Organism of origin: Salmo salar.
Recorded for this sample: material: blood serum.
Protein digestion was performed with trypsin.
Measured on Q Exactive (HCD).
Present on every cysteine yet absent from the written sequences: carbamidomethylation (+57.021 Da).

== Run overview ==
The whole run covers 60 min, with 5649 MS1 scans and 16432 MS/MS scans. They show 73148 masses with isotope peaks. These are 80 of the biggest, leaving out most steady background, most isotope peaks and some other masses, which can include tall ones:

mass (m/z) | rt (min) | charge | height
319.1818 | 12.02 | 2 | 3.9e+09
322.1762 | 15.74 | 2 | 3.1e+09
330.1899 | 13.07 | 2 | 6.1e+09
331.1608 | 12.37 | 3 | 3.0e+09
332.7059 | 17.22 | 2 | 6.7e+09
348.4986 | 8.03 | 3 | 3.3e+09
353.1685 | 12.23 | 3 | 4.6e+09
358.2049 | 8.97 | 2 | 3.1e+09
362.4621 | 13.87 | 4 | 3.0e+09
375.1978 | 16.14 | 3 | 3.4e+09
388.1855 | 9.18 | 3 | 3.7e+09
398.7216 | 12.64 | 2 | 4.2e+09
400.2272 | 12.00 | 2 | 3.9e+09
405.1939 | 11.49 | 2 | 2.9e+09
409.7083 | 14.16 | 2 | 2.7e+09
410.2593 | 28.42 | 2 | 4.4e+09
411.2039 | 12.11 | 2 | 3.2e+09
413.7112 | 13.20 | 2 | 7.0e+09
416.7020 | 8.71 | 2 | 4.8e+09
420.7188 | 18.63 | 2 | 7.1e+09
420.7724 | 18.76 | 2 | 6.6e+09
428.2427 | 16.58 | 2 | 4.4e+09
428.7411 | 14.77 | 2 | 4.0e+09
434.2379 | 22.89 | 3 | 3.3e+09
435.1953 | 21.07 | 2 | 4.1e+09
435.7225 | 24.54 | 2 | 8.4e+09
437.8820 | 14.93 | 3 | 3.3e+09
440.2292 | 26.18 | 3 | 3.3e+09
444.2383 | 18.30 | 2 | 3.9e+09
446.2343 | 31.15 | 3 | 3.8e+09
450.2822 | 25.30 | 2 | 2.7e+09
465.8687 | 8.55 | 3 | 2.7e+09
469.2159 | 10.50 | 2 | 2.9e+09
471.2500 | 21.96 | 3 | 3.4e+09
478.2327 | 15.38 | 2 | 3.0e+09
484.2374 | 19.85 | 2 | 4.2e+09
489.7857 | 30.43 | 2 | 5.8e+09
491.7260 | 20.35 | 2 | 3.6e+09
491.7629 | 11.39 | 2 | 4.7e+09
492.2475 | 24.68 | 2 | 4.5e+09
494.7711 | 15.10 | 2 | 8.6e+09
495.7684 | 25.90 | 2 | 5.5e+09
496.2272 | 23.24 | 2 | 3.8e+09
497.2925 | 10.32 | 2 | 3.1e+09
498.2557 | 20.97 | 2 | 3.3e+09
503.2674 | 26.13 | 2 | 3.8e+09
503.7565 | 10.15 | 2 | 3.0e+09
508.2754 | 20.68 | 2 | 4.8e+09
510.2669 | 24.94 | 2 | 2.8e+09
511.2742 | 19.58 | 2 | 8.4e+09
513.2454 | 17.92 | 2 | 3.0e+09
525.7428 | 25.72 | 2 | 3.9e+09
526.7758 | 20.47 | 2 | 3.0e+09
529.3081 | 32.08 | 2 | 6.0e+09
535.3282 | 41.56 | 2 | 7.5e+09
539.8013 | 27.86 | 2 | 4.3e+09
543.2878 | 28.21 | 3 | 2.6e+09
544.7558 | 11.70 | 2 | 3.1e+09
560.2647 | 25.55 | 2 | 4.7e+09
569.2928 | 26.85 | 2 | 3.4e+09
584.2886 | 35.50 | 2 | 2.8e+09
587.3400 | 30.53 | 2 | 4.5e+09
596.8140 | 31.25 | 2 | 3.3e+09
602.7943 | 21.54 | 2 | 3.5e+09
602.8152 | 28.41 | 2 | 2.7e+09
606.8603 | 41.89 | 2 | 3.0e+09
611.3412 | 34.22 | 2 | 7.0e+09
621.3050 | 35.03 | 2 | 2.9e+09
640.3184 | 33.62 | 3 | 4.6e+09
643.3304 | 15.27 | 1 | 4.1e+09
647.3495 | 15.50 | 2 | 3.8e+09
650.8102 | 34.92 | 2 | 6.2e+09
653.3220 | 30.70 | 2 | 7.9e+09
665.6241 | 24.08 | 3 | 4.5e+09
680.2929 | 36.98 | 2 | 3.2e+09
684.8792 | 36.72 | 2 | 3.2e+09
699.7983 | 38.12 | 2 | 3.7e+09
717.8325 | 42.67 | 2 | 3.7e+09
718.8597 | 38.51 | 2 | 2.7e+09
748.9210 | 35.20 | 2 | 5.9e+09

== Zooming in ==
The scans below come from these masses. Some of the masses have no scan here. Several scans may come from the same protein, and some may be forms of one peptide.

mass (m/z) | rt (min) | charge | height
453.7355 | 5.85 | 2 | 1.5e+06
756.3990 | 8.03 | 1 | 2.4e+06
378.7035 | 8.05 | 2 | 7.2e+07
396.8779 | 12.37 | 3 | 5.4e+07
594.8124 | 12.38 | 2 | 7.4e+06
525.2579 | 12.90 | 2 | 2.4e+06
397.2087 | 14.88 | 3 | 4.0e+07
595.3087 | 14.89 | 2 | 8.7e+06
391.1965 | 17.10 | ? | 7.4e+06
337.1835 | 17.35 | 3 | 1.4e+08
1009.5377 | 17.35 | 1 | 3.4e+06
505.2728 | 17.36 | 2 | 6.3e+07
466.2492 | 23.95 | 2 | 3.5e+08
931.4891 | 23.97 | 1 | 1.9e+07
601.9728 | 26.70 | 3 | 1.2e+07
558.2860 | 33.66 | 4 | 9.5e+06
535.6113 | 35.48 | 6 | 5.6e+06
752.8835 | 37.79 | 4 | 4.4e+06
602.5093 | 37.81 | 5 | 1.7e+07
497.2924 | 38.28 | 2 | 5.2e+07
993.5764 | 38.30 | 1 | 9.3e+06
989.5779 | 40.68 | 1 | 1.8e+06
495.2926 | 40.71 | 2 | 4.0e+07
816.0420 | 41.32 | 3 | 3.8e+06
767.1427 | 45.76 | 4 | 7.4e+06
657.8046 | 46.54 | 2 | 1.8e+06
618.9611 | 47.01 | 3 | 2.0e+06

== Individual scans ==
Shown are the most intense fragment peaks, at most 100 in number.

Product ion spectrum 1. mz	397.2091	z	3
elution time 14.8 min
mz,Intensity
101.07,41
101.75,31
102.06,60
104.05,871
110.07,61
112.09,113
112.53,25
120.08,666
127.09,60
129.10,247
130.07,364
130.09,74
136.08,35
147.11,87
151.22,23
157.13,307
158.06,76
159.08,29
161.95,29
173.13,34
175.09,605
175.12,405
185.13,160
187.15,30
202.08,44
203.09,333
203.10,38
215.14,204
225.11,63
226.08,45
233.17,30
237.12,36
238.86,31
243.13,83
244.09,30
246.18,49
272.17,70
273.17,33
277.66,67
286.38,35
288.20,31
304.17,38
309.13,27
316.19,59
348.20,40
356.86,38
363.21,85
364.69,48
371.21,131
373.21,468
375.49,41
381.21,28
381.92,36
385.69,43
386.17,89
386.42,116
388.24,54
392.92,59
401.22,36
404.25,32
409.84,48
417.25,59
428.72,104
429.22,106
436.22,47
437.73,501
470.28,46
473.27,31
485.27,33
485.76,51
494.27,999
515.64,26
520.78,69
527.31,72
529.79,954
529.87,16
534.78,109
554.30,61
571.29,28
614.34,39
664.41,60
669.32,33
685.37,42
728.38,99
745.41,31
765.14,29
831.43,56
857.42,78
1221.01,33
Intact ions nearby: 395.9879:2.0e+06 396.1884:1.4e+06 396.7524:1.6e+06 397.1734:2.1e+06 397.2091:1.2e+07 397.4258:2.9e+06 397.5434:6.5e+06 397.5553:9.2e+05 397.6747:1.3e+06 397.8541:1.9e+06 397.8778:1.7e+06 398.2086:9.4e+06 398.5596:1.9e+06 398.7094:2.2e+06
Explained peaks: 102.06: E immonium; 104.05: M immonium; 112.09: R-NH3 immonium; 157.13: int(AL-CO); 175.09: a2; 175.12: y1; 185.13: int(AL); 202.08: int(NS); 203.09: b2; 215.14: int(LE-CO); 226.08: int(EN-H2O); 243.13: int(LE); 244.09: int(EN); 316.19: y6^2; 364.69: y7-NH3^2; 371.21: y3-NH3; 373.21: y7^2; 388.24: y3; 428.72: y8-H2O^2; 437.73: y8^2; 470.28: y4-NH3; 485.27: y9-H2O^2; 485.76: y9-NH3^2; 494.27: y9^2; 520.78: y10-H2O^2; 527.31: y5-NH3; 529.79: y10^2; 614.34: y6-NH3; 728.38: y7-NH3; 745.41: y7
Likeliest peptide: MALENSGVGRR, 0.99

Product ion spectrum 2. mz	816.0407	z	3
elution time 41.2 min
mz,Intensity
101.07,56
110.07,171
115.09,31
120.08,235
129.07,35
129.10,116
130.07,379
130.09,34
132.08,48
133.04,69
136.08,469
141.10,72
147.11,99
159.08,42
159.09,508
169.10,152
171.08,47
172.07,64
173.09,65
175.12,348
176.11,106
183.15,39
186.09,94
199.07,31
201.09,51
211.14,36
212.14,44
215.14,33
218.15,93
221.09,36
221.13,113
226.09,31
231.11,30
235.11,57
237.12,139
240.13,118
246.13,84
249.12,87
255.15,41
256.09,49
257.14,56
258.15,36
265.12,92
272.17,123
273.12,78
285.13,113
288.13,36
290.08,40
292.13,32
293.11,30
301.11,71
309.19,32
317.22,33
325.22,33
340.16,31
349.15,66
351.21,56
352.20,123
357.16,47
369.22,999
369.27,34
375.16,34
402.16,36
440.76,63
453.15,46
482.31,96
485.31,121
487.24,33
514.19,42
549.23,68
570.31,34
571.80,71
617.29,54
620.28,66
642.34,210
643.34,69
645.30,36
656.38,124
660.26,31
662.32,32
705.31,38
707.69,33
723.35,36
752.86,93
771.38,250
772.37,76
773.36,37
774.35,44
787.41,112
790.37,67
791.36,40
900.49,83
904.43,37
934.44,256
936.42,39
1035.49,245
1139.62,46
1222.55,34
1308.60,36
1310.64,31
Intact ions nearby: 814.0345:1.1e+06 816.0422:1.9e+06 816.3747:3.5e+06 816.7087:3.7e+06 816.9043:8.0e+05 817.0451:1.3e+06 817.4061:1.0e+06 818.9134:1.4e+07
Explained peaks: 101.07: Q immonium; 120.08: F immonium; 133.04: C(cam) immonium; 136.08: Y immonium; 159.09: W immonium; 172.07: int(GN); 175.12: y1; 183.15: int(LP-CO); 186.09: int(GQ); 211.14: int(LP); 221.09: int(YG); 221.13: a2; 231.11: b2-H2O; 237.12: int(TY-CO); 249.12: b2; 255.15: y2-NH3; 265.12: int(TY); 272.17: y2; 273.12: int(TGN); 288.13: b3-H2O; 290.08: int(EC); 293.11: int(YE); 301.11: int(GNE); 349.15: int(QYG); 351.21: y3-H2O; 352.20: y3-NH3; 369.22: y3; 375.16: int(SWT); 402.16: int(TGNE); 453.15: int(YEC); 482.31: y4; 549.23: b5; 642.34: y5; 645.30: b6-NH3; 662.32: b6; 771.38: y6; 772.37: b7-H2O; 790.37: b7; 934.44: y7; 936.42: b8-NH3; 1035.49: y8; 1308.60: y10
Likeliest peptide: FTGNEIQYGQSWTYECLPPR, 0.99

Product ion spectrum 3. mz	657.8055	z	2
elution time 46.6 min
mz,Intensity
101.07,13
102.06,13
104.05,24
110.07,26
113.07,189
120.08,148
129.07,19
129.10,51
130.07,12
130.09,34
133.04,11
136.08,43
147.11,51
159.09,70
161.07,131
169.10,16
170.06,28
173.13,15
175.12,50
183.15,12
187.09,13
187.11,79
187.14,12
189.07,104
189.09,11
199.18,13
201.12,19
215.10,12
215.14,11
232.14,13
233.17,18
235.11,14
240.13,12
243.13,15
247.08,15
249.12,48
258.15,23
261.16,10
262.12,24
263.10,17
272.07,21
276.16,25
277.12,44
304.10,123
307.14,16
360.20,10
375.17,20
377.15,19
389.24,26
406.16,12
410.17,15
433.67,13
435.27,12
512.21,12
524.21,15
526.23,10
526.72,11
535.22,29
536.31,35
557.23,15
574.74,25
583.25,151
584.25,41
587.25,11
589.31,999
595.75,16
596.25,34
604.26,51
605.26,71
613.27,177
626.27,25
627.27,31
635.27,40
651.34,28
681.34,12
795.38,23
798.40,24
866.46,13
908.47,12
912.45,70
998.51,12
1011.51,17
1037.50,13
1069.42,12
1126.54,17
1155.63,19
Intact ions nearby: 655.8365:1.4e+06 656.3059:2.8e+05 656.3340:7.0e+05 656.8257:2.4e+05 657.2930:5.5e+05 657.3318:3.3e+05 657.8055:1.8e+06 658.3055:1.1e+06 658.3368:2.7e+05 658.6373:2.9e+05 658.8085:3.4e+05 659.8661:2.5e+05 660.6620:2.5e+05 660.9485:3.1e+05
Explained peaks: 102.06: E immonium; 104.05: M immonium; 120.08: F immonium; 129.10: y1-H2O; 130.09: y1-NH3; 147.11: y1; 161.07: a2; 189.07: b2; 258.15: y2-H2O; 276.16: y2; 304.10: b3; 377.15: int(NFD); 389.24: y3; 410.17: int(FDF); 524.21: int(NFDF); 536.31: y4; 651.34: y5; 798.40: y6; 912.45: y7; 1011.51: y8; 1126.54: y9
Likeliest peptide: GMDVNFDFLEK, 0.99

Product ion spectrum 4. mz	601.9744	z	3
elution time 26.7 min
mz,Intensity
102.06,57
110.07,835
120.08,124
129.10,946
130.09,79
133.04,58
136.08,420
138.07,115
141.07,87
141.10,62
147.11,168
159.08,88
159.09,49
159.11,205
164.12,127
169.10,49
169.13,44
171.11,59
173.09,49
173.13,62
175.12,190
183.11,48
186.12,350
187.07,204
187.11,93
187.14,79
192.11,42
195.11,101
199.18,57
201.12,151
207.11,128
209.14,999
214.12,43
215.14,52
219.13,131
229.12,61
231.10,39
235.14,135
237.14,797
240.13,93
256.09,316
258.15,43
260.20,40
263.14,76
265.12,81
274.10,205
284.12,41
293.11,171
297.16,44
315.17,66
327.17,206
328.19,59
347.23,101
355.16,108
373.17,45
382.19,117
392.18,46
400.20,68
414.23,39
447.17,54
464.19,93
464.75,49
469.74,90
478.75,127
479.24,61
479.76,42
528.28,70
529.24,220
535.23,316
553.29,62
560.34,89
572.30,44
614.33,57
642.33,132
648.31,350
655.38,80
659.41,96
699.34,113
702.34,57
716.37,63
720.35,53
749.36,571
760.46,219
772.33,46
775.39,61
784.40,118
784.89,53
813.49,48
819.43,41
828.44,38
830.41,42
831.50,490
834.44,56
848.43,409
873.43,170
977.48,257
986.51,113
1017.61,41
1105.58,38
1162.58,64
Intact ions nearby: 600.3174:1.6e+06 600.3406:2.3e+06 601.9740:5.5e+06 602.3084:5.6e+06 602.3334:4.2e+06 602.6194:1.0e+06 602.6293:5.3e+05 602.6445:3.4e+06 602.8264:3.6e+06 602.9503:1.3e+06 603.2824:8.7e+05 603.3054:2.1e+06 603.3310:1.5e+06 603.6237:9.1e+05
Explained peaks: 102.06: E immonium; 110.07: H immonium; 133.04: C(cam) immonium; 136.08: Y immonium; 171.11: int(IG); 173.13: int(VT-CO); 175.12: y1; 183.11: int(VT-H2O); 186.12: int(GK); 187.14: int(TL-CO); 201.12: int(VT); 209.14: a2; 215.14: int(TL); 229.12: int(EV); 235.14: int(VY-CO); 237.14: b2; 240.13: int(KE-H2O); 258.15: int(KE); 263.14: int(VY); 265.12: b4^2; 293.11: int(YE); 297.16: int(GKE-H2O); 315.17: int(GKE); 382.19: b3-H2O; 392.18: int(VYE); 400.20: b3; 414.23: b7^2; 447.17: y3-NH3; 464.19: y3; 469.74: b8-H2O^2; 478.75: b8^2; 528.28: b9^2; 529.24: b4; 535.23: y4; 553.29: y9^2; 642.33: b5; 648.31: y5; 699.34: b6; 749.36: y6; 775.39: y13-H2O^2; 784.40: y13^2; 830.41: y7-H2O; 848.43: y7; 977.48: y8; 1105.58: y9; 1162.58: y10
Likeliest peptide: HVYEIGKEVTLACER, 0.99
Looks chimeric with: ADSVATVNVSIK/2 at m/z 602.33, with 147.11: y1; 187.07: b2; 260.20: y2; 274.10: b3; 347.23: y3; 373.17: b4; 560.34: y5; 659.41: y6; 831.50: y8

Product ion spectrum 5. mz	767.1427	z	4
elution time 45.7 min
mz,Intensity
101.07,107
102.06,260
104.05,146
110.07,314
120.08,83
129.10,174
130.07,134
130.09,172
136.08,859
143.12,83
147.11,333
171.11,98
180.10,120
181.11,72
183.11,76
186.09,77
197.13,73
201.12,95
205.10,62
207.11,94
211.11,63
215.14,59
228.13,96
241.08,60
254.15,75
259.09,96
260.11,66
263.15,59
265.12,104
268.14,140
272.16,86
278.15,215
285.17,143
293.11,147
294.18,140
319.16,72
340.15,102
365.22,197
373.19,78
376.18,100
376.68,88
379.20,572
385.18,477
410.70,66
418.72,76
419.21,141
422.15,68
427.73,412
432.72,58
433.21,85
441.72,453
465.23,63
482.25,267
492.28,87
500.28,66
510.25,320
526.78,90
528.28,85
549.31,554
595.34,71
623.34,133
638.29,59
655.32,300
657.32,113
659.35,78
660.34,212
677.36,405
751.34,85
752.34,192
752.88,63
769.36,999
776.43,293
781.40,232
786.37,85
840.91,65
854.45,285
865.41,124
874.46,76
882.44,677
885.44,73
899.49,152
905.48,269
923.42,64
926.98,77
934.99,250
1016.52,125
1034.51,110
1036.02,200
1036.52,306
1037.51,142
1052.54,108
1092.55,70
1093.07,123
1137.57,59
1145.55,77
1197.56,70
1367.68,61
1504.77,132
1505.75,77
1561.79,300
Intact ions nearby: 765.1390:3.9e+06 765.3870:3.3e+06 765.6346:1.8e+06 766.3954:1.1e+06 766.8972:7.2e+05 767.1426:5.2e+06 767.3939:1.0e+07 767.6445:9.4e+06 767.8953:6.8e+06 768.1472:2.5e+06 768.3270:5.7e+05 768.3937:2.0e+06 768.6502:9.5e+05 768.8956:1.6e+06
Explained peaks: 101.07: a1; 102.06: E immonium; 104.05: M immonium; 110.07: H immonium; 129.10: y1-H2O; 130.09: y1-NH3; 136.08: Y immonium; 143.12: int(IG-CO); 147.11: y1; 171.11: int(IG); 186.09: int(QG); 197.13: int(PV); 215.14: int(IT); 228.13: int(NI); 241.08: int(EE-H2O); 254.15: int(GIT-H2O); 259.09: int(EE); 265.12: int(YE-CO); 268.14: b2-NH3; 272.16: int(GIT); 278.15: y2; 285.17: b2; 293.11: int(YE); 294.18: int(PPV); 319.16: b6-H2O^2; 340.15: int(MAH); 365.22: int(PPVA); 373.19: int(GIMA); 376.18: b7-H2O^2; 376.68: b7-NH3^2; 379.20: y3; 385.18: b7^2; 422.15: int(YEE); 432.72: b8-H2O^2; 433.21: b8-NH3^2; 441.72: b8^2; 492.28: y4; 526.78: b10^2; 528.28: int(PPVAY); 549.31: y5; 638.29: b6-NH3; 655.32: b6; 657.32: int(PPVAYE); 659.35: y6-H2O; 660.34: y6-NH3; 677.36: y6; 751.34: b7-H2O; 752.34: b7-NH3; 752.88: b14^2; 769.36: b7; 776.43: y7; 781.40: y14^2; 840.91: y15-H2O^2; 854.45: a8; 865.41: b8-NH3; 882.44: b8; 885.44: y16^2; 899.49: b17^2; 905.48: y8; 934.99: b18^2; 1016.52: b19^2; 1034.51: y9; 1036.02: y19^2; 1036.52: y19^2 M+1; 1052.54: b10; 1092.55: y20^2; 1145.55: b21^2; 1197.56: y10; 1367.68: b13; 1504.77: b14; 1561.79: y14
Likeliest peptide: QRPTGDNIIGIMAHPPVAYEEVQGITMK, 0.99

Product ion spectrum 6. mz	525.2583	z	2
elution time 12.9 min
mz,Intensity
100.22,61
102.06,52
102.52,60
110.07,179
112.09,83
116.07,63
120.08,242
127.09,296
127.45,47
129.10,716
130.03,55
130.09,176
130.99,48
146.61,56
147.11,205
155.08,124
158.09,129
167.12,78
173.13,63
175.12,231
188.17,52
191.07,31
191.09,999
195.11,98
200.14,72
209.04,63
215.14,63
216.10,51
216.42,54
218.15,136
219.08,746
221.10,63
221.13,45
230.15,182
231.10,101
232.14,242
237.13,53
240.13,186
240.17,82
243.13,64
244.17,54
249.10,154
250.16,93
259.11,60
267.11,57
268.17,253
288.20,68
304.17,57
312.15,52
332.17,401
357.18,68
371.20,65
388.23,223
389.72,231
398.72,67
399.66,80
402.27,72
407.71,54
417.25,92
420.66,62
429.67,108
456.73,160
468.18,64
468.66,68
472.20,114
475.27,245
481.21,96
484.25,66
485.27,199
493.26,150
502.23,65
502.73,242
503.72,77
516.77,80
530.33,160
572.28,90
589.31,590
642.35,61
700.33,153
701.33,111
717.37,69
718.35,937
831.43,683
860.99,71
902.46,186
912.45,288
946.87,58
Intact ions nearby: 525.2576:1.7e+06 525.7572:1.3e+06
Explained peaks: 102.06: E immonium; 112.09: R-NH3 immonium; 155.08: b2-CH4SO; 158.09: y1-NH3; 175.12: y1; 191.09: a2; 219.08: b2; 232.14: y2; 243.13: int(LE); 268.17: b3-CH4SO; 304.17: a3; 332.17: b3; 357.18: int(LEN); 371.20: y4-NH3; 388.23: y4; 407.71: y8-NH3^2; 475.27: y5; 493.26: precursor-CH4SO^2; 572.28: y6-NH3; 589.31: y6; 700.33: y7-H2O; 701.33: y7-NH3; 718.35: y7; 831.43: y8; 902.46: y9
Likeliest peptide: M[Oxidation]ALENSGVGR, 0.99

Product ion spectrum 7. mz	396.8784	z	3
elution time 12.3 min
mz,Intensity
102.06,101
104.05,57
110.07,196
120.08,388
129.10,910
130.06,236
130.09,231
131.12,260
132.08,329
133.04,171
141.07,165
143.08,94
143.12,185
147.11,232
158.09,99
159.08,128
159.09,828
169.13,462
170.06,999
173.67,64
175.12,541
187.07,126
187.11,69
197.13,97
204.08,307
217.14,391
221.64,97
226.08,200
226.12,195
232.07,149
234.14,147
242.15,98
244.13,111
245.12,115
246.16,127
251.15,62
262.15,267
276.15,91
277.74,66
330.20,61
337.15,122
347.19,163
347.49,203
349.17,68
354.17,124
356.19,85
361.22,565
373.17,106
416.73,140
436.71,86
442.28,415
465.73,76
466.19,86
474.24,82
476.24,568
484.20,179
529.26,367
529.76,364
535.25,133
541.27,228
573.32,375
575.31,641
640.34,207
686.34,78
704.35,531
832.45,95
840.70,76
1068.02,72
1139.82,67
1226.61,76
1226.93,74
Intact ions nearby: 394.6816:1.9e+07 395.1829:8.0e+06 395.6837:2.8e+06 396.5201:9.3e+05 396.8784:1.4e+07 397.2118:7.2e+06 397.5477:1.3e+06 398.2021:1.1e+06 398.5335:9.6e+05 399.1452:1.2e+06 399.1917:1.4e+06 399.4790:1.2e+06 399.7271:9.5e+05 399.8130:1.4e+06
Explained peaks: 102.06: E immonium; 158.09: y1-NH3; 175.12: y1; 242.15: b2; 245.12: y2-NH3; 262.15: y2; 361.22: y3; 416.73: y7^2; 465.73: y8-NH3^2; 474.24: y8^2; 476.24: y4; 529.26: y9-H2O^2; 529.76: y9-NH3^2; 575.31: y5; 686.34: y6-H2O; 704.35: y6; 832.45: y7
Likeliest peptide: IQDKEVDVSR, 0.99

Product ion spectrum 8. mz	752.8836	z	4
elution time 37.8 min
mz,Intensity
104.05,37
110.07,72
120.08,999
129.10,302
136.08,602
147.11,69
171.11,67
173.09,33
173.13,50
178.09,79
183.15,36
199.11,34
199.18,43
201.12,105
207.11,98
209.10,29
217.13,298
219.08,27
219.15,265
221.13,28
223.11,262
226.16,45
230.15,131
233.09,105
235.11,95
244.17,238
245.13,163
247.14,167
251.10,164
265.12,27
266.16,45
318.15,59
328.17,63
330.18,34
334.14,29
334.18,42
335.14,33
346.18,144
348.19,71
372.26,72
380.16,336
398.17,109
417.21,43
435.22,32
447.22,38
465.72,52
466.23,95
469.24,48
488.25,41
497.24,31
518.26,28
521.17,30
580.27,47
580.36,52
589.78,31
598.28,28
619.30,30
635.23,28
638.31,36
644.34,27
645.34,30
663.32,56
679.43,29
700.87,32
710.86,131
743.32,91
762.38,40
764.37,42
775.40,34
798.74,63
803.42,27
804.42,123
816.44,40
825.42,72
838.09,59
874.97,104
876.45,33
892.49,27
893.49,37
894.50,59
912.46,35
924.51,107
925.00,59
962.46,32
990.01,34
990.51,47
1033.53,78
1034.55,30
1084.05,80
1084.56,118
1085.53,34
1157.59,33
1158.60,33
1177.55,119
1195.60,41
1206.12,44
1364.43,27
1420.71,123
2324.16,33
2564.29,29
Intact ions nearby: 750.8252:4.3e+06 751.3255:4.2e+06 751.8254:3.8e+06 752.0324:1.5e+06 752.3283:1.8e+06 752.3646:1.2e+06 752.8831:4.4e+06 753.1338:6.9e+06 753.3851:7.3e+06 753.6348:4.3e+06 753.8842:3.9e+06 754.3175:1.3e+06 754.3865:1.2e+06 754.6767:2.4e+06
Explained peaks: 104.05: M immonium; 110.07: H immonium; 120.08: F immonium; 129.10: y1-H2O; 136.08: Y immonium; 147.11: y1; 171.11: int(VA); 173.13: int(VT-CO); 199.11: int(TP); 201.12: int(VT); 207.11: int(SF-CO); 209.10: int(AH); 217.13: int(PF-CO); 219.08: int(SM); 219.15: int(FV-CO); 223.11: a2; 226.16: y2-H2O; 230.15: int(TK); 233.09: b2-H2O; 235.11: int(SF); 244.17: y2; 245.13: int(PF); 247.14: int(FV); 251.10: b2; 266.16: int(HK); 318.15: int(SMV); 328.17: int(TPF-H2O); 330.18: int(FVT-H2O); 334.18: int(SFV); 346.18: int(TPF); 348.19: int(FVT); 372.26: y3; 380.16: b3-H2O; 398.17: b3; 417.21: int(SMVV); 435.22: int(SFVT); 447.22: int(TPFT); 469.24: a4; 497.24: b4; 580.27: b5-H2O; 580.36: y5; 589.78: y11-NH3^2; 598.28: b5; 663.32: int(PFTSMV); 679.43: y6; 710.86: y13^2; 804.42: y22^3; 816.44: y15-H2O^2; 825.42: y15^2; 838.09: y23^3; 874.97: y16^2; 894.50: y8; 924.51: y17^2; 990.01: y18^2; 990.51: y18^2 M+1; 1033.53: y19^2; 1084.05: y20^2; 1157.59: y21^2; 1195.60: y11; 1206.12: y22^2; 1420.71: y13
Likeliest peptide: YSFVTPFTSMVVTKPQGEDSQVAHKPK, 0.99

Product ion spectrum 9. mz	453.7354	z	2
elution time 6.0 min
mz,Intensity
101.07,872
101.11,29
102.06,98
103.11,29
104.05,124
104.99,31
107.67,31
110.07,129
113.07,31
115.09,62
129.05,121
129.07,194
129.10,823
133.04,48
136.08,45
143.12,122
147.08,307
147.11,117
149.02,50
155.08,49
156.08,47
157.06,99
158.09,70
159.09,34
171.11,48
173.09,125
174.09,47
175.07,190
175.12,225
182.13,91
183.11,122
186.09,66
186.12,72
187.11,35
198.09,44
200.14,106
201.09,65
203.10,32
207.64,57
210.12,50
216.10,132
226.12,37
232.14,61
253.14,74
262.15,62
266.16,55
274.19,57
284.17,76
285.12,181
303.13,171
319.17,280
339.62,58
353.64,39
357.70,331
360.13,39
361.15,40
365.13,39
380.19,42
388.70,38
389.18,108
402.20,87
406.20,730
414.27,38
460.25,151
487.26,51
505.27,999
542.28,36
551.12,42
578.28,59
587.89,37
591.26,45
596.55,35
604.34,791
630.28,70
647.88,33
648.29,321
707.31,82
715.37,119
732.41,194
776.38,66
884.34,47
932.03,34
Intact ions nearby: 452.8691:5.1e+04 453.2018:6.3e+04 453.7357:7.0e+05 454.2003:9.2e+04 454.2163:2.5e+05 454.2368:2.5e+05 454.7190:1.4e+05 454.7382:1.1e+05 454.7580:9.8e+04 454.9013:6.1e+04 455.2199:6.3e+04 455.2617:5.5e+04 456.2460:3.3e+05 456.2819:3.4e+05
Explained peaks: 101.07: Q immonium; 147.08: a2; 157.06: b2-H2O; 158.09: y1-NH3; 175.07: b2; 175.12: y1; 187.11: int(VS); 198.09: int(SQ-H2O); 216.10: int(SQ); 253.14: y5^2; 262.15: y2; 285.12: b3-H2O; 303.13: b3; 319.17: y3; 357.70: y7-H2O^2; 389.18: y4-NH3; 402.20: b4; 406.20: y4; 487.26: y5-H2O; 505.27: y5; 604.34: y6; 715.37: y7-NH3; 732.41: y7
Likeliest peptide: SSQVVSGSR, 0.99

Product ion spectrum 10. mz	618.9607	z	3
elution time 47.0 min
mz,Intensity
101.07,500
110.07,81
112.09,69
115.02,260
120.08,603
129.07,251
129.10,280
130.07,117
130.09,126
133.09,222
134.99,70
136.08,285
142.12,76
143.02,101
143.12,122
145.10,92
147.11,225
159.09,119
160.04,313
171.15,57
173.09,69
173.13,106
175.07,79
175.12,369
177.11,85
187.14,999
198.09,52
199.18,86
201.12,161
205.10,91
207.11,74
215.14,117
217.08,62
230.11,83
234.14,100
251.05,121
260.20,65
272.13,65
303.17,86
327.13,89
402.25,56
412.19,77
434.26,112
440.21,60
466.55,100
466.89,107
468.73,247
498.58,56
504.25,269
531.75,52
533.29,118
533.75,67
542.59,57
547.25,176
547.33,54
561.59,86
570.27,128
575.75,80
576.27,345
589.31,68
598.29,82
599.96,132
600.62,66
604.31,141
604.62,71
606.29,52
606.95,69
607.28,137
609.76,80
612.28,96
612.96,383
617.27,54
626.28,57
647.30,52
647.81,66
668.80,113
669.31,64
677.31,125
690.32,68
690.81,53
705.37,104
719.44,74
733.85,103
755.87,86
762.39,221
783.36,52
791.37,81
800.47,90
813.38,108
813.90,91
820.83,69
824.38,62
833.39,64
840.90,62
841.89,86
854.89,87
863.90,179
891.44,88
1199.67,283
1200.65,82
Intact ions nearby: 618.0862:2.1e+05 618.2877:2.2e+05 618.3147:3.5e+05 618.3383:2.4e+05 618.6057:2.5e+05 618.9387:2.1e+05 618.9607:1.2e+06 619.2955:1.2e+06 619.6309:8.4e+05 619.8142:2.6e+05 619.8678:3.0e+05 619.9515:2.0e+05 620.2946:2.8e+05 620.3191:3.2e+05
Explained peaks: 101.07: a2; 112.09: R-NH3 immonium; 129.07: b2; 175.12: y1; 230.11: b3; 272.13: y2-NH3; 327.13: b4-H2O; 402.25: y3; 440.21: b5-H2O; 533.29: y4; 542.59: y15^3; 576.27: y16^3; 599.96: y17^3; 612.96: precursor-H2O^3; 626.28: b7-NH3; 690.32: y13-H2O^2; 690.81: y13-NH3^2; 705.37: y6; 755.87: y14^2; 762.39: y7; 813.38: y15^2; 854.89: y16-H2O^2; 863.90: y16^2
Likeliest peptide: GATDINAAVLEGTAMLNR + a calcium ion in place of two protons (+37.947 Da) (site open), 0.40

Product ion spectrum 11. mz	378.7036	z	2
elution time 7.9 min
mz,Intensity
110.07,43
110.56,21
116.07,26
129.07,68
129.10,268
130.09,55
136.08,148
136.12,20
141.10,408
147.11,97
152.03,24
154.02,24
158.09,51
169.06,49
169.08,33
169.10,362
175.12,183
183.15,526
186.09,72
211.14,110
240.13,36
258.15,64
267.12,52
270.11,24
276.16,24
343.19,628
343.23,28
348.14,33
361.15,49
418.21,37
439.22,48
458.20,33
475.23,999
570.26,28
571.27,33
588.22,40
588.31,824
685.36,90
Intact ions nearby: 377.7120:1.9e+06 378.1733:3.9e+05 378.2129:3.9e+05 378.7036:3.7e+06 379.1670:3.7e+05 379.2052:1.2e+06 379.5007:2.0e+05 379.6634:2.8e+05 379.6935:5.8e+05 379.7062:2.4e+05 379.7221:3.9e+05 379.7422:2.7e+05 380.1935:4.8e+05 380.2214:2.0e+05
Explained peaks: 141.10: a2; 158.09: y1-NH3; 169.10: b2; 175.12: y1; 183.15: int(PI-CO); 211.14: int(PI); 343.19: y6^2; 418.21: y3; 458.20: y4-NH3; 475.23: y4; 588.31: y5; 685.36: y6
Likeliest peptide: APIGNER, 0.98

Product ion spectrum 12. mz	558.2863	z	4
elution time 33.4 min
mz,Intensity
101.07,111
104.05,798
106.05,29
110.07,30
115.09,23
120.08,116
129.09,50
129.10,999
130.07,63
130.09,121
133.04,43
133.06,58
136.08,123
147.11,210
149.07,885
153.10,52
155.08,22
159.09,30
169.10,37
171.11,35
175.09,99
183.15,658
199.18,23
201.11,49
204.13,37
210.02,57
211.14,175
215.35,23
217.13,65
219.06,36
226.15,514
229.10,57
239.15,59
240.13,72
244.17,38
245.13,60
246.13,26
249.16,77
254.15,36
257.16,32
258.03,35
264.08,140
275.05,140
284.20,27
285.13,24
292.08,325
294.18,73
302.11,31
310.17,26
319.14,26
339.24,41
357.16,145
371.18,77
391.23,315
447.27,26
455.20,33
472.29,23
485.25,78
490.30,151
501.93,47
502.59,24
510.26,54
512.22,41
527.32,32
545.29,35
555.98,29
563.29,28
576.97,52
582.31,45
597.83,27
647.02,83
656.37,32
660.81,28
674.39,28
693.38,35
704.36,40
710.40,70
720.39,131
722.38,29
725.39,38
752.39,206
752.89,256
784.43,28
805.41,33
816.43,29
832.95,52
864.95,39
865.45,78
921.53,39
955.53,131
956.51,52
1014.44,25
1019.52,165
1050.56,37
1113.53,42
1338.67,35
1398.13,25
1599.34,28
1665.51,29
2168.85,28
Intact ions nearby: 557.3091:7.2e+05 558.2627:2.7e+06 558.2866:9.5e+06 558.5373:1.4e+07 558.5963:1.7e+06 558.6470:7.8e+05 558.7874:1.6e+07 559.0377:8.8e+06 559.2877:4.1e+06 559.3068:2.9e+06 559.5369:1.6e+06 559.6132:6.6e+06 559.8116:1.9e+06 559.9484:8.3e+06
Explained peaks: 101.07: Q immonium; 104.05: M immonium; 120.08: F immonium; 129.10: y1-H2O; 130.09: y1-NH3; 133.04: C(cam) immonium; 147.11: y1; 264.08: a2; 292.08: b2; 294.18: y2; 302.11: int(PGM[Oxidation]); 339.24: int(LPK); 357.16: int(PMQ); 371.18: int(CPL); 391.23: y3; 472.29: y4-H2O; 485.25: int(KPMQ); 490.30: y4; 501.93: y13^3; 510.26: y9^2; 576.97: y15^3; 582.31: int(PKPMQ); 647.02: y17^3; 720.39: y13-CH4SO^2; 752.39: y13^2; 752.89: y13^2 M+1; 865.45: y7; 955.53: y9-CH4SO; 1019.52: y9
Likeliest peptide: MCPLPKPMQKPGM[Oxidation]IDVPFK, 0.99

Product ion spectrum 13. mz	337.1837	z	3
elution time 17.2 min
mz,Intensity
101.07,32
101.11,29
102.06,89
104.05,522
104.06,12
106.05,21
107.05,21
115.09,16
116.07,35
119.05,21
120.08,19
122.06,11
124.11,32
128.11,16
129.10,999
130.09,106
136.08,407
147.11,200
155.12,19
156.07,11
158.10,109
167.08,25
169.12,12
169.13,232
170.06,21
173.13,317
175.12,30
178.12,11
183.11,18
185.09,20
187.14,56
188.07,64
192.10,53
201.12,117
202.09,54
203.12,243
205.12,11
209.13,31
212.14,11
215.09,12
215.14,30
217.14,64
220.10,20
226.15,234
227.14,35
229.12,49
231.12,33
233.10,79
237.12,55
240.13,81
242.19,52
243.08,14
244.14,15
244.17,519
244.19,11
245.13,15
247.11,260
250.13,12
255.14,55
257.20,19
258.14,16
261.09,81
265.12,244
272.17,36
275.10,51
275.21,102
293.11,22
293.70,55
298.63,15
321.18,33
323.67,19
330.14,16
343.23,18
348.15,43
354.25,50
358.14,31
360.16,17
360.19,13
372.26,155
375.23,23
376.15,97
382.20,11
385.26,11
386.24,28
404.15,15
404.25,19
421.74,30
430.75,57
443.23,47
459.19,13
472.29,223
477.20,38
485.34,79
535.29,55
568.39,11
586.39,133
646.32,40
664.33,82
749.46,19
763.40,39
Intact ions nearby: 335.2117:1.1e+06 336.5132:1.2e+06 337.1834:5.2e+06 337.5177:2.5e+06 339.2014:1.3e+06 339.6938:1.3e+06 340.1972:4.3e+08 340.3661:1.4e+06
Explained peaks: 101.11: K immonium; 102.06: E immonium; 104.05: M immonium; 129.10: y1-H2O; 130.09: y1-NH3; 136.08: Y immonium; 147.11: y1; 178.12: y3-NH3^2; 226.15: y2-H2O; 227.14: y2-NH3; 233.10: a2; 243.08: b2-H2O; 244.17: y2; 261.09: b2; 293.70: y5^2; 343.23: int(TLK); 354.25: y3-H2O; 372.26: y3; 375.23: y6^2; 430.75: y7-H2O^2; 485.34: y4; 568.39: y5-H2O; 586.39: y5; 749.46: y6
Likeliest peptide: MEYTLKPK, 0.99

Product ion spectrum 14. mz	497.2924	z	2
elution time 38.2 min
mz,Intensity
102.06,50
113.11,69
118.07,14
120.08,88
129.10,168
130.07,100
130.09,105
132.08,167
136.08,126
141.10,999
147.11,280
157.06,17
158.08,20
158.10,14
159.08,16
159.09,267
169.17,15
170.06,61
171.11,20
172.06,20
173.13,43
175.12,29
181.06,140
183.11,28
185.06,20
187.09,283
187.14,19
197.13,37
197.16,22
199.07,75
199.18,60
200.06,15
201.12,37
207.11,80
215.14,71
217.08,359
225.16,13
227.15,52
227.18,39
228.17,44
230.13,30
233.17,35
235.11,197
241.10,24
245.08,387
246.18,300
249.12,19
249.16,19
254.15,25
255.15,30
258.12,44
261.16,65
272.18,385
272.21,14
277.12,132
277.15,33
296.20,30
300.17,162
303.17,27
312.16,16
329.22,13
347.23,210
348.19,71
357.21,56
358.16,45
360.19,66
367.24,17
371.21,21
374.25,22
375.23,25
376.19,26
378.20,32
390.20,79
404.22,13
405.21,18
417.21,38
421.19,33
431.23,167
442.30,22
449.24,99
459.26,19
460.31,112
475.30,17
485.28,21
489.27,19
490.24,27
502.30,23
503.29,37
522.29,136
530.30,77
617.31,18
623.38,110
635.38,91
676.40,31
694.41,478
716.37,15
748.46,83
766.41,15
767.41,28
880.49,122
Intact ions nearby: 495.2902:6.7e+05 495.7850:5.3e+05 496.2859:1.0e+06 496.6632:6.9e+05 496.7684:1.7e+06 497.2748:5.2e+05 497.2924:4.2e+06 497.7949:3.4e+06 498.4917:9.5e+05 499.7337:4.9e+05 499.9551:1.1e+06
Explained peaks: 129.10: y1-H2O; 130.09: y1-NH3; 136.08: Y immonium; 147.11: y1; 159.09: W immonium; 228.17: y2-H2O; 246.18: y2; 272.18: a2; 300.17: b2; 329.22: y3-H2O; 347.23: y3; 348.19: int(AYL); 360.19: int(YLT-H2O); 371.21: b3; 378.20: int(YLT); 421.19: int(WAY); 442.30: y4-H2O; 449.24: int(AYLT); 460.31: y4; 623.38: y5; 676.40: y6-H2O; 694.41: y6; 880.49: y7
Likeliest peptide: LWAYLTVK, 0.99

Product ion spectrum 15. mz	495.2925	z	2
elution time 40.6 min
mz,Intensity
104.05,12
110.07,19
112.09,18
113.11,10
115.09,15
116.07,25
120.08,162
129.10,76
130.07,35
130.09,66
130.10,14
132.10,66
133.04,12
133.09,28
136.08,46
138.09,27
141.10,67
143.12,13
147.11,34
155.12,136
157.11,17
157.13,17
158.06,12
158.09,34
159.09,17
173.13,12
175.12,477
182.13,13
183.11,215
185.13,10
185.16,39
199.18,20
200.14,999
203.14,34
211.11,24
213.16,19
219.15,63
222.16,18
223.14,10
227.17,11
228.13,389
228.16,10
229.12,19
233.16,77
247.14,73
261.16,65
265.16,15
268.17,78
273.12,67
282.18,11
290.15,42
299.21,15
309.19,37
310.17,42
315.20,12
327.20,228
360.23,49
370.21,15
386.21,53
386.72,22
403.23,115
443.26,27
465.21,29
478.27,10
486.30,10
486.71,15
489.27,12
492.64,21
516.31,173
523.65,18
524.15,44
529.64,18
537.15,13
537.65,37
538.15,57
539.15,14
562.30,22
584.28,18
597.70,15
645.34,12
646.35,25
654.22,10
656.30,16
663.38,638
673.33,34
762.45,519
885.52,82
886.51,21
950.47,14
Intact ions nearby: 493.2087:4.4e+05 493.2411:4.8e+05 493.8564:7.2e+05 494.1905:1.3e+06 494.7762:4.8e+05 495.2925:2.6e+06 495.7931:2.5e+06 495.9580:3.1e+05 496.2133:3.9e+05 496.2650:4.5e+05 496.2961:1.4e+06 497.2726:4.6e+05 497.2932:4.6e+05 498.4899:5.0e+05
Explained peaks: 112.09: R-NH3 immonium; 120.08: F immonium; 157.11: y1-H2O; 158.09: y1-NH3; 175.12: y1; 185.16: int(LV-CO); 199.18: int(II-CO); 200.14: a2; 211.11: b2-NH3; 213.16: int(LV); 219.15: int(VF-CO); 227.17: int(II); 228.13: b2; 229.12: int(ID); 233.16: int(FI-CO); 247.14: int(VF); 261.16: int(FI); 273.12: y2-NH3; 290.15: y2; 299.21: a3; 309.19: b3-H2O; 310.17: b3-NH3; 327.20: b3; 360.23: int(LVF); 386.21: y3-NH3; 403.23: y3; 489.27: int(FIID); 516.31: y4; 646.35: y5-NH3; 663.38: y5; 762.45: y6
Likeliest peptide: NLVFIIDR, 0.99

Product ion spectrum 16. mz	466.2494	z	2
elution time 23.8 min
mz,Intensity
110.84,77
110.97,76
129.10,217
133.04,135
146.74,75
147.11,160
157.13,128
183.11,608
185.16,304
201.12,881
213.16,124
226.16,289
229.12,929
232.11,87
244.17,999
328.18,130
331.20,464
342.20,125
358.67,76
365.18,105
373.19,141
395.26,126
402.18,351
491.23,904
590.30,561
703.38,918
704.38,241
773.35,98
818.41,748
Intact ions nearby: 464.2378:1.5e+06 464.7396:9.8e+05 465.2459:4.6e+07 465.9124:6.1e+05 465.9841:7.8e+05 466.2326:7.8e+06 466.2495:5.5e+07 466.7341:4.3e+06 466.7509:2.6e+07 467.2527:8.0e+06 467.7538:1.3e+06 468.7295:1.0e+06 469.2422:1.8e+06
Explained peaks: 129.10: y1-H2O; 133.04: C(cam) immonium; 147.11: y1; 185.16: int(LV-CO); 201.12: a2; 213.16: int(LV); 226.16: y2-H2O; 229.12: b2; 244.17: y2; 331.20: y3; 342.20: b3; 373.19: int(LVC); 491.23: y4; 590.30: y5; 703.38: y6; 818.41: y7
Likeliest peptide: LDLVCSPK, 0.99

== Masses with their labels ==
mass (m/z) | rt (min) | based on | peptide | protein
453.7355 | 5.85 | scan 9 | SSQVVSGSR | Inter-alpha-trypsin inhibitor heavy chain H3 isoform X1 (A0A1S3L906)
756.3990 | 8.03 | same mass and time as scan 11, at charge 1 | APIGNER | Beta-2-glycoprotein 1 (A0A1S3PIP9)
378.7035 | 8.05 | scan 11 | APIGNER | Beta-2-glycoprotein 1 (A0A1S3PIP9)
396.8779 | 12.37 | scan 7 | IQDKEVDVSR | Inter-alpha-trypsin inhibitor heavy chain H3 isoform X1 (A0A1S3L906)
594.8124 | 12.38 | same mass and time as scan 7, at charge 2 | IQDKEVDVSR | Inter-alpha-trypsin inhibitor heavy chain H3 isoform X1 (A0A1S3L906)
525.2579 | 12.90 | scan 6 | M[Oxidation]ALENSGVGR | Inter-alpha-trypsin inhibitor heavy chain H3 isoform X1 (A0A1S3L906)
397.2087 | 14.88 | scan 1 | MALENSGVGRR | Inter-alpha-trypsin inhibitor heavy chain H3 isoform X1 (A0A1S3L906)
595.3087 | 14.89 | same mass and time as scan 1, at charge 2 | MALENSGVGRR | Inter-alpha-trypsin inhibitor heavy chain H3 isoform X1 (A0A1S3L906)
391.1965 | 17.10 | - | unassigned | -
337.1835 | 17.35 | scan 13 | MEYTLKPK | Beta-2-glycoprotein 1 (A0A1S3PIP9)
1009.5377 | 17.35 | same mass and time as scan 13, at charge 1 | MEYTLKPK | Beta-2-glycoprotein 1 (A0A1S3PIP9)
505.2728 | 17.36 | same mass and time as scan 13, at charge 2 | MEYTLKPK | Beta-2-glycoprotein 1 (A0A1S3PIP9)
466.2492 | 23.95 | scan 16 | LDLVCSPK | Beta-2-glycoprotein 1 (A0A1S3PIP9)
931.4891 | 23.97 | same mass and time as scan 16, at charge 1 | LDLVCSPK | Beta-2-glycoprotein 1 (A0A1S3PIP9)
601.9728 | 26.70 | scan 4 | HVYEIGKEVTLACER | a variant or close relative of Beta-2-glycoprotein 1 (A0A1S3PIP9)
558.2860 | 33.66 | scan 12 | MCPLPKPMQKPGM[Oxidation]IDVPFK | Beta-2-glycoprotein 1 (A0A1S3PIP9)
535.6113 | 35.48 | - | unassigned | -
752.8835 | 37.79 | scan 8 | YSFVTPFTSMVVTKPQGEDSQVAHKPK | Inter-alpha-trypsin inhibitor heavy chain H3 isoform X1 (A0A1S3L906)
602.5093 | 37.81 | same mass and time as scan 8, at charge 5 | YSFVTPFTSMVVTKPQGEDSQVAHKPK | Inter-alpha-trypsin inhibitor heavy chain H3 isoform X1 (A0A1S3L906)
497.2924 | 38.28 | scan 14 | LWAYLTVK | Inter-alpha-trypsin inhibitor heavy chain H3 isoform X1 (A0A1S3L906)
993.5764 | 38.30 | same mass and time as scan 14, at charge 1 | LWAYLTVK | Inter-alpha-trypsin inhibitor heavy chain H3 isoform X1 (A0A1S3L906)
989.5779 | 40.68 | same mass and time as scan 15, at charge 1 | NLVFIIDR | Inter-alpha-trypsin inhibitor heavy chain H3 isoform X1 (A0A1S3L906)
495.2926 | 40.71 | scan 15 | NLVFIIDR | Inter-alpha-trypsin inhibitor heavy chain H3 isoform X1 (A0A1S3L906)
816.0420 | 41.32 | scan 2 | FTGNEIQYGQSWTYECLPPR | Beta-2-glycoprotein 1 (A0A1S3PIP9)
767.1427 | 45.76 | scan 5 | QRPTGDNIIGIMAHPPVAYEEVQGITMK | Inter-alpha-trypsin inhibitor heavy chain H3 isoform X1 (A0A1S3L906)
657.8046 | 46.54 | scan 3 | GMDVNFDFLEK | Inter-alpha-trypsin inhibitor heavy chain H3 isoform X1 (A0A1S3L906)
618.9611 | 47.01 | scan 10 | GATDINAAVLEGTAMLNR and a calcium ion in place of two protons (+37.947 Da), position not fixed by the fragments (only a guess) | Inter-alpha-trypsin inhibitor heavy chain H3 isoform X1 (A0A1S3L906), if the peptide is right

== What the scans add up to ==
- Scans 1, 3, 5, 6, 7, 8, 9, 14 and 15: 9 peptides of Inter-alpha-trypsin inhibitor heavy chain H3 isoform X1 (LOC106565161, A0A1S3L906). These scans cover residues 271-278, 410-431, 531-538, 566-592, 600-608, 832-859 and 862-871 of its 908 residues. Scan 10 may belong here too.
- Scans 2, 4, 11, 12, 13 and 16: 6 peptides of Beta-2-glycoprotein 1 (LOC106585643, A0A1S3PIP9) or of its close relatives.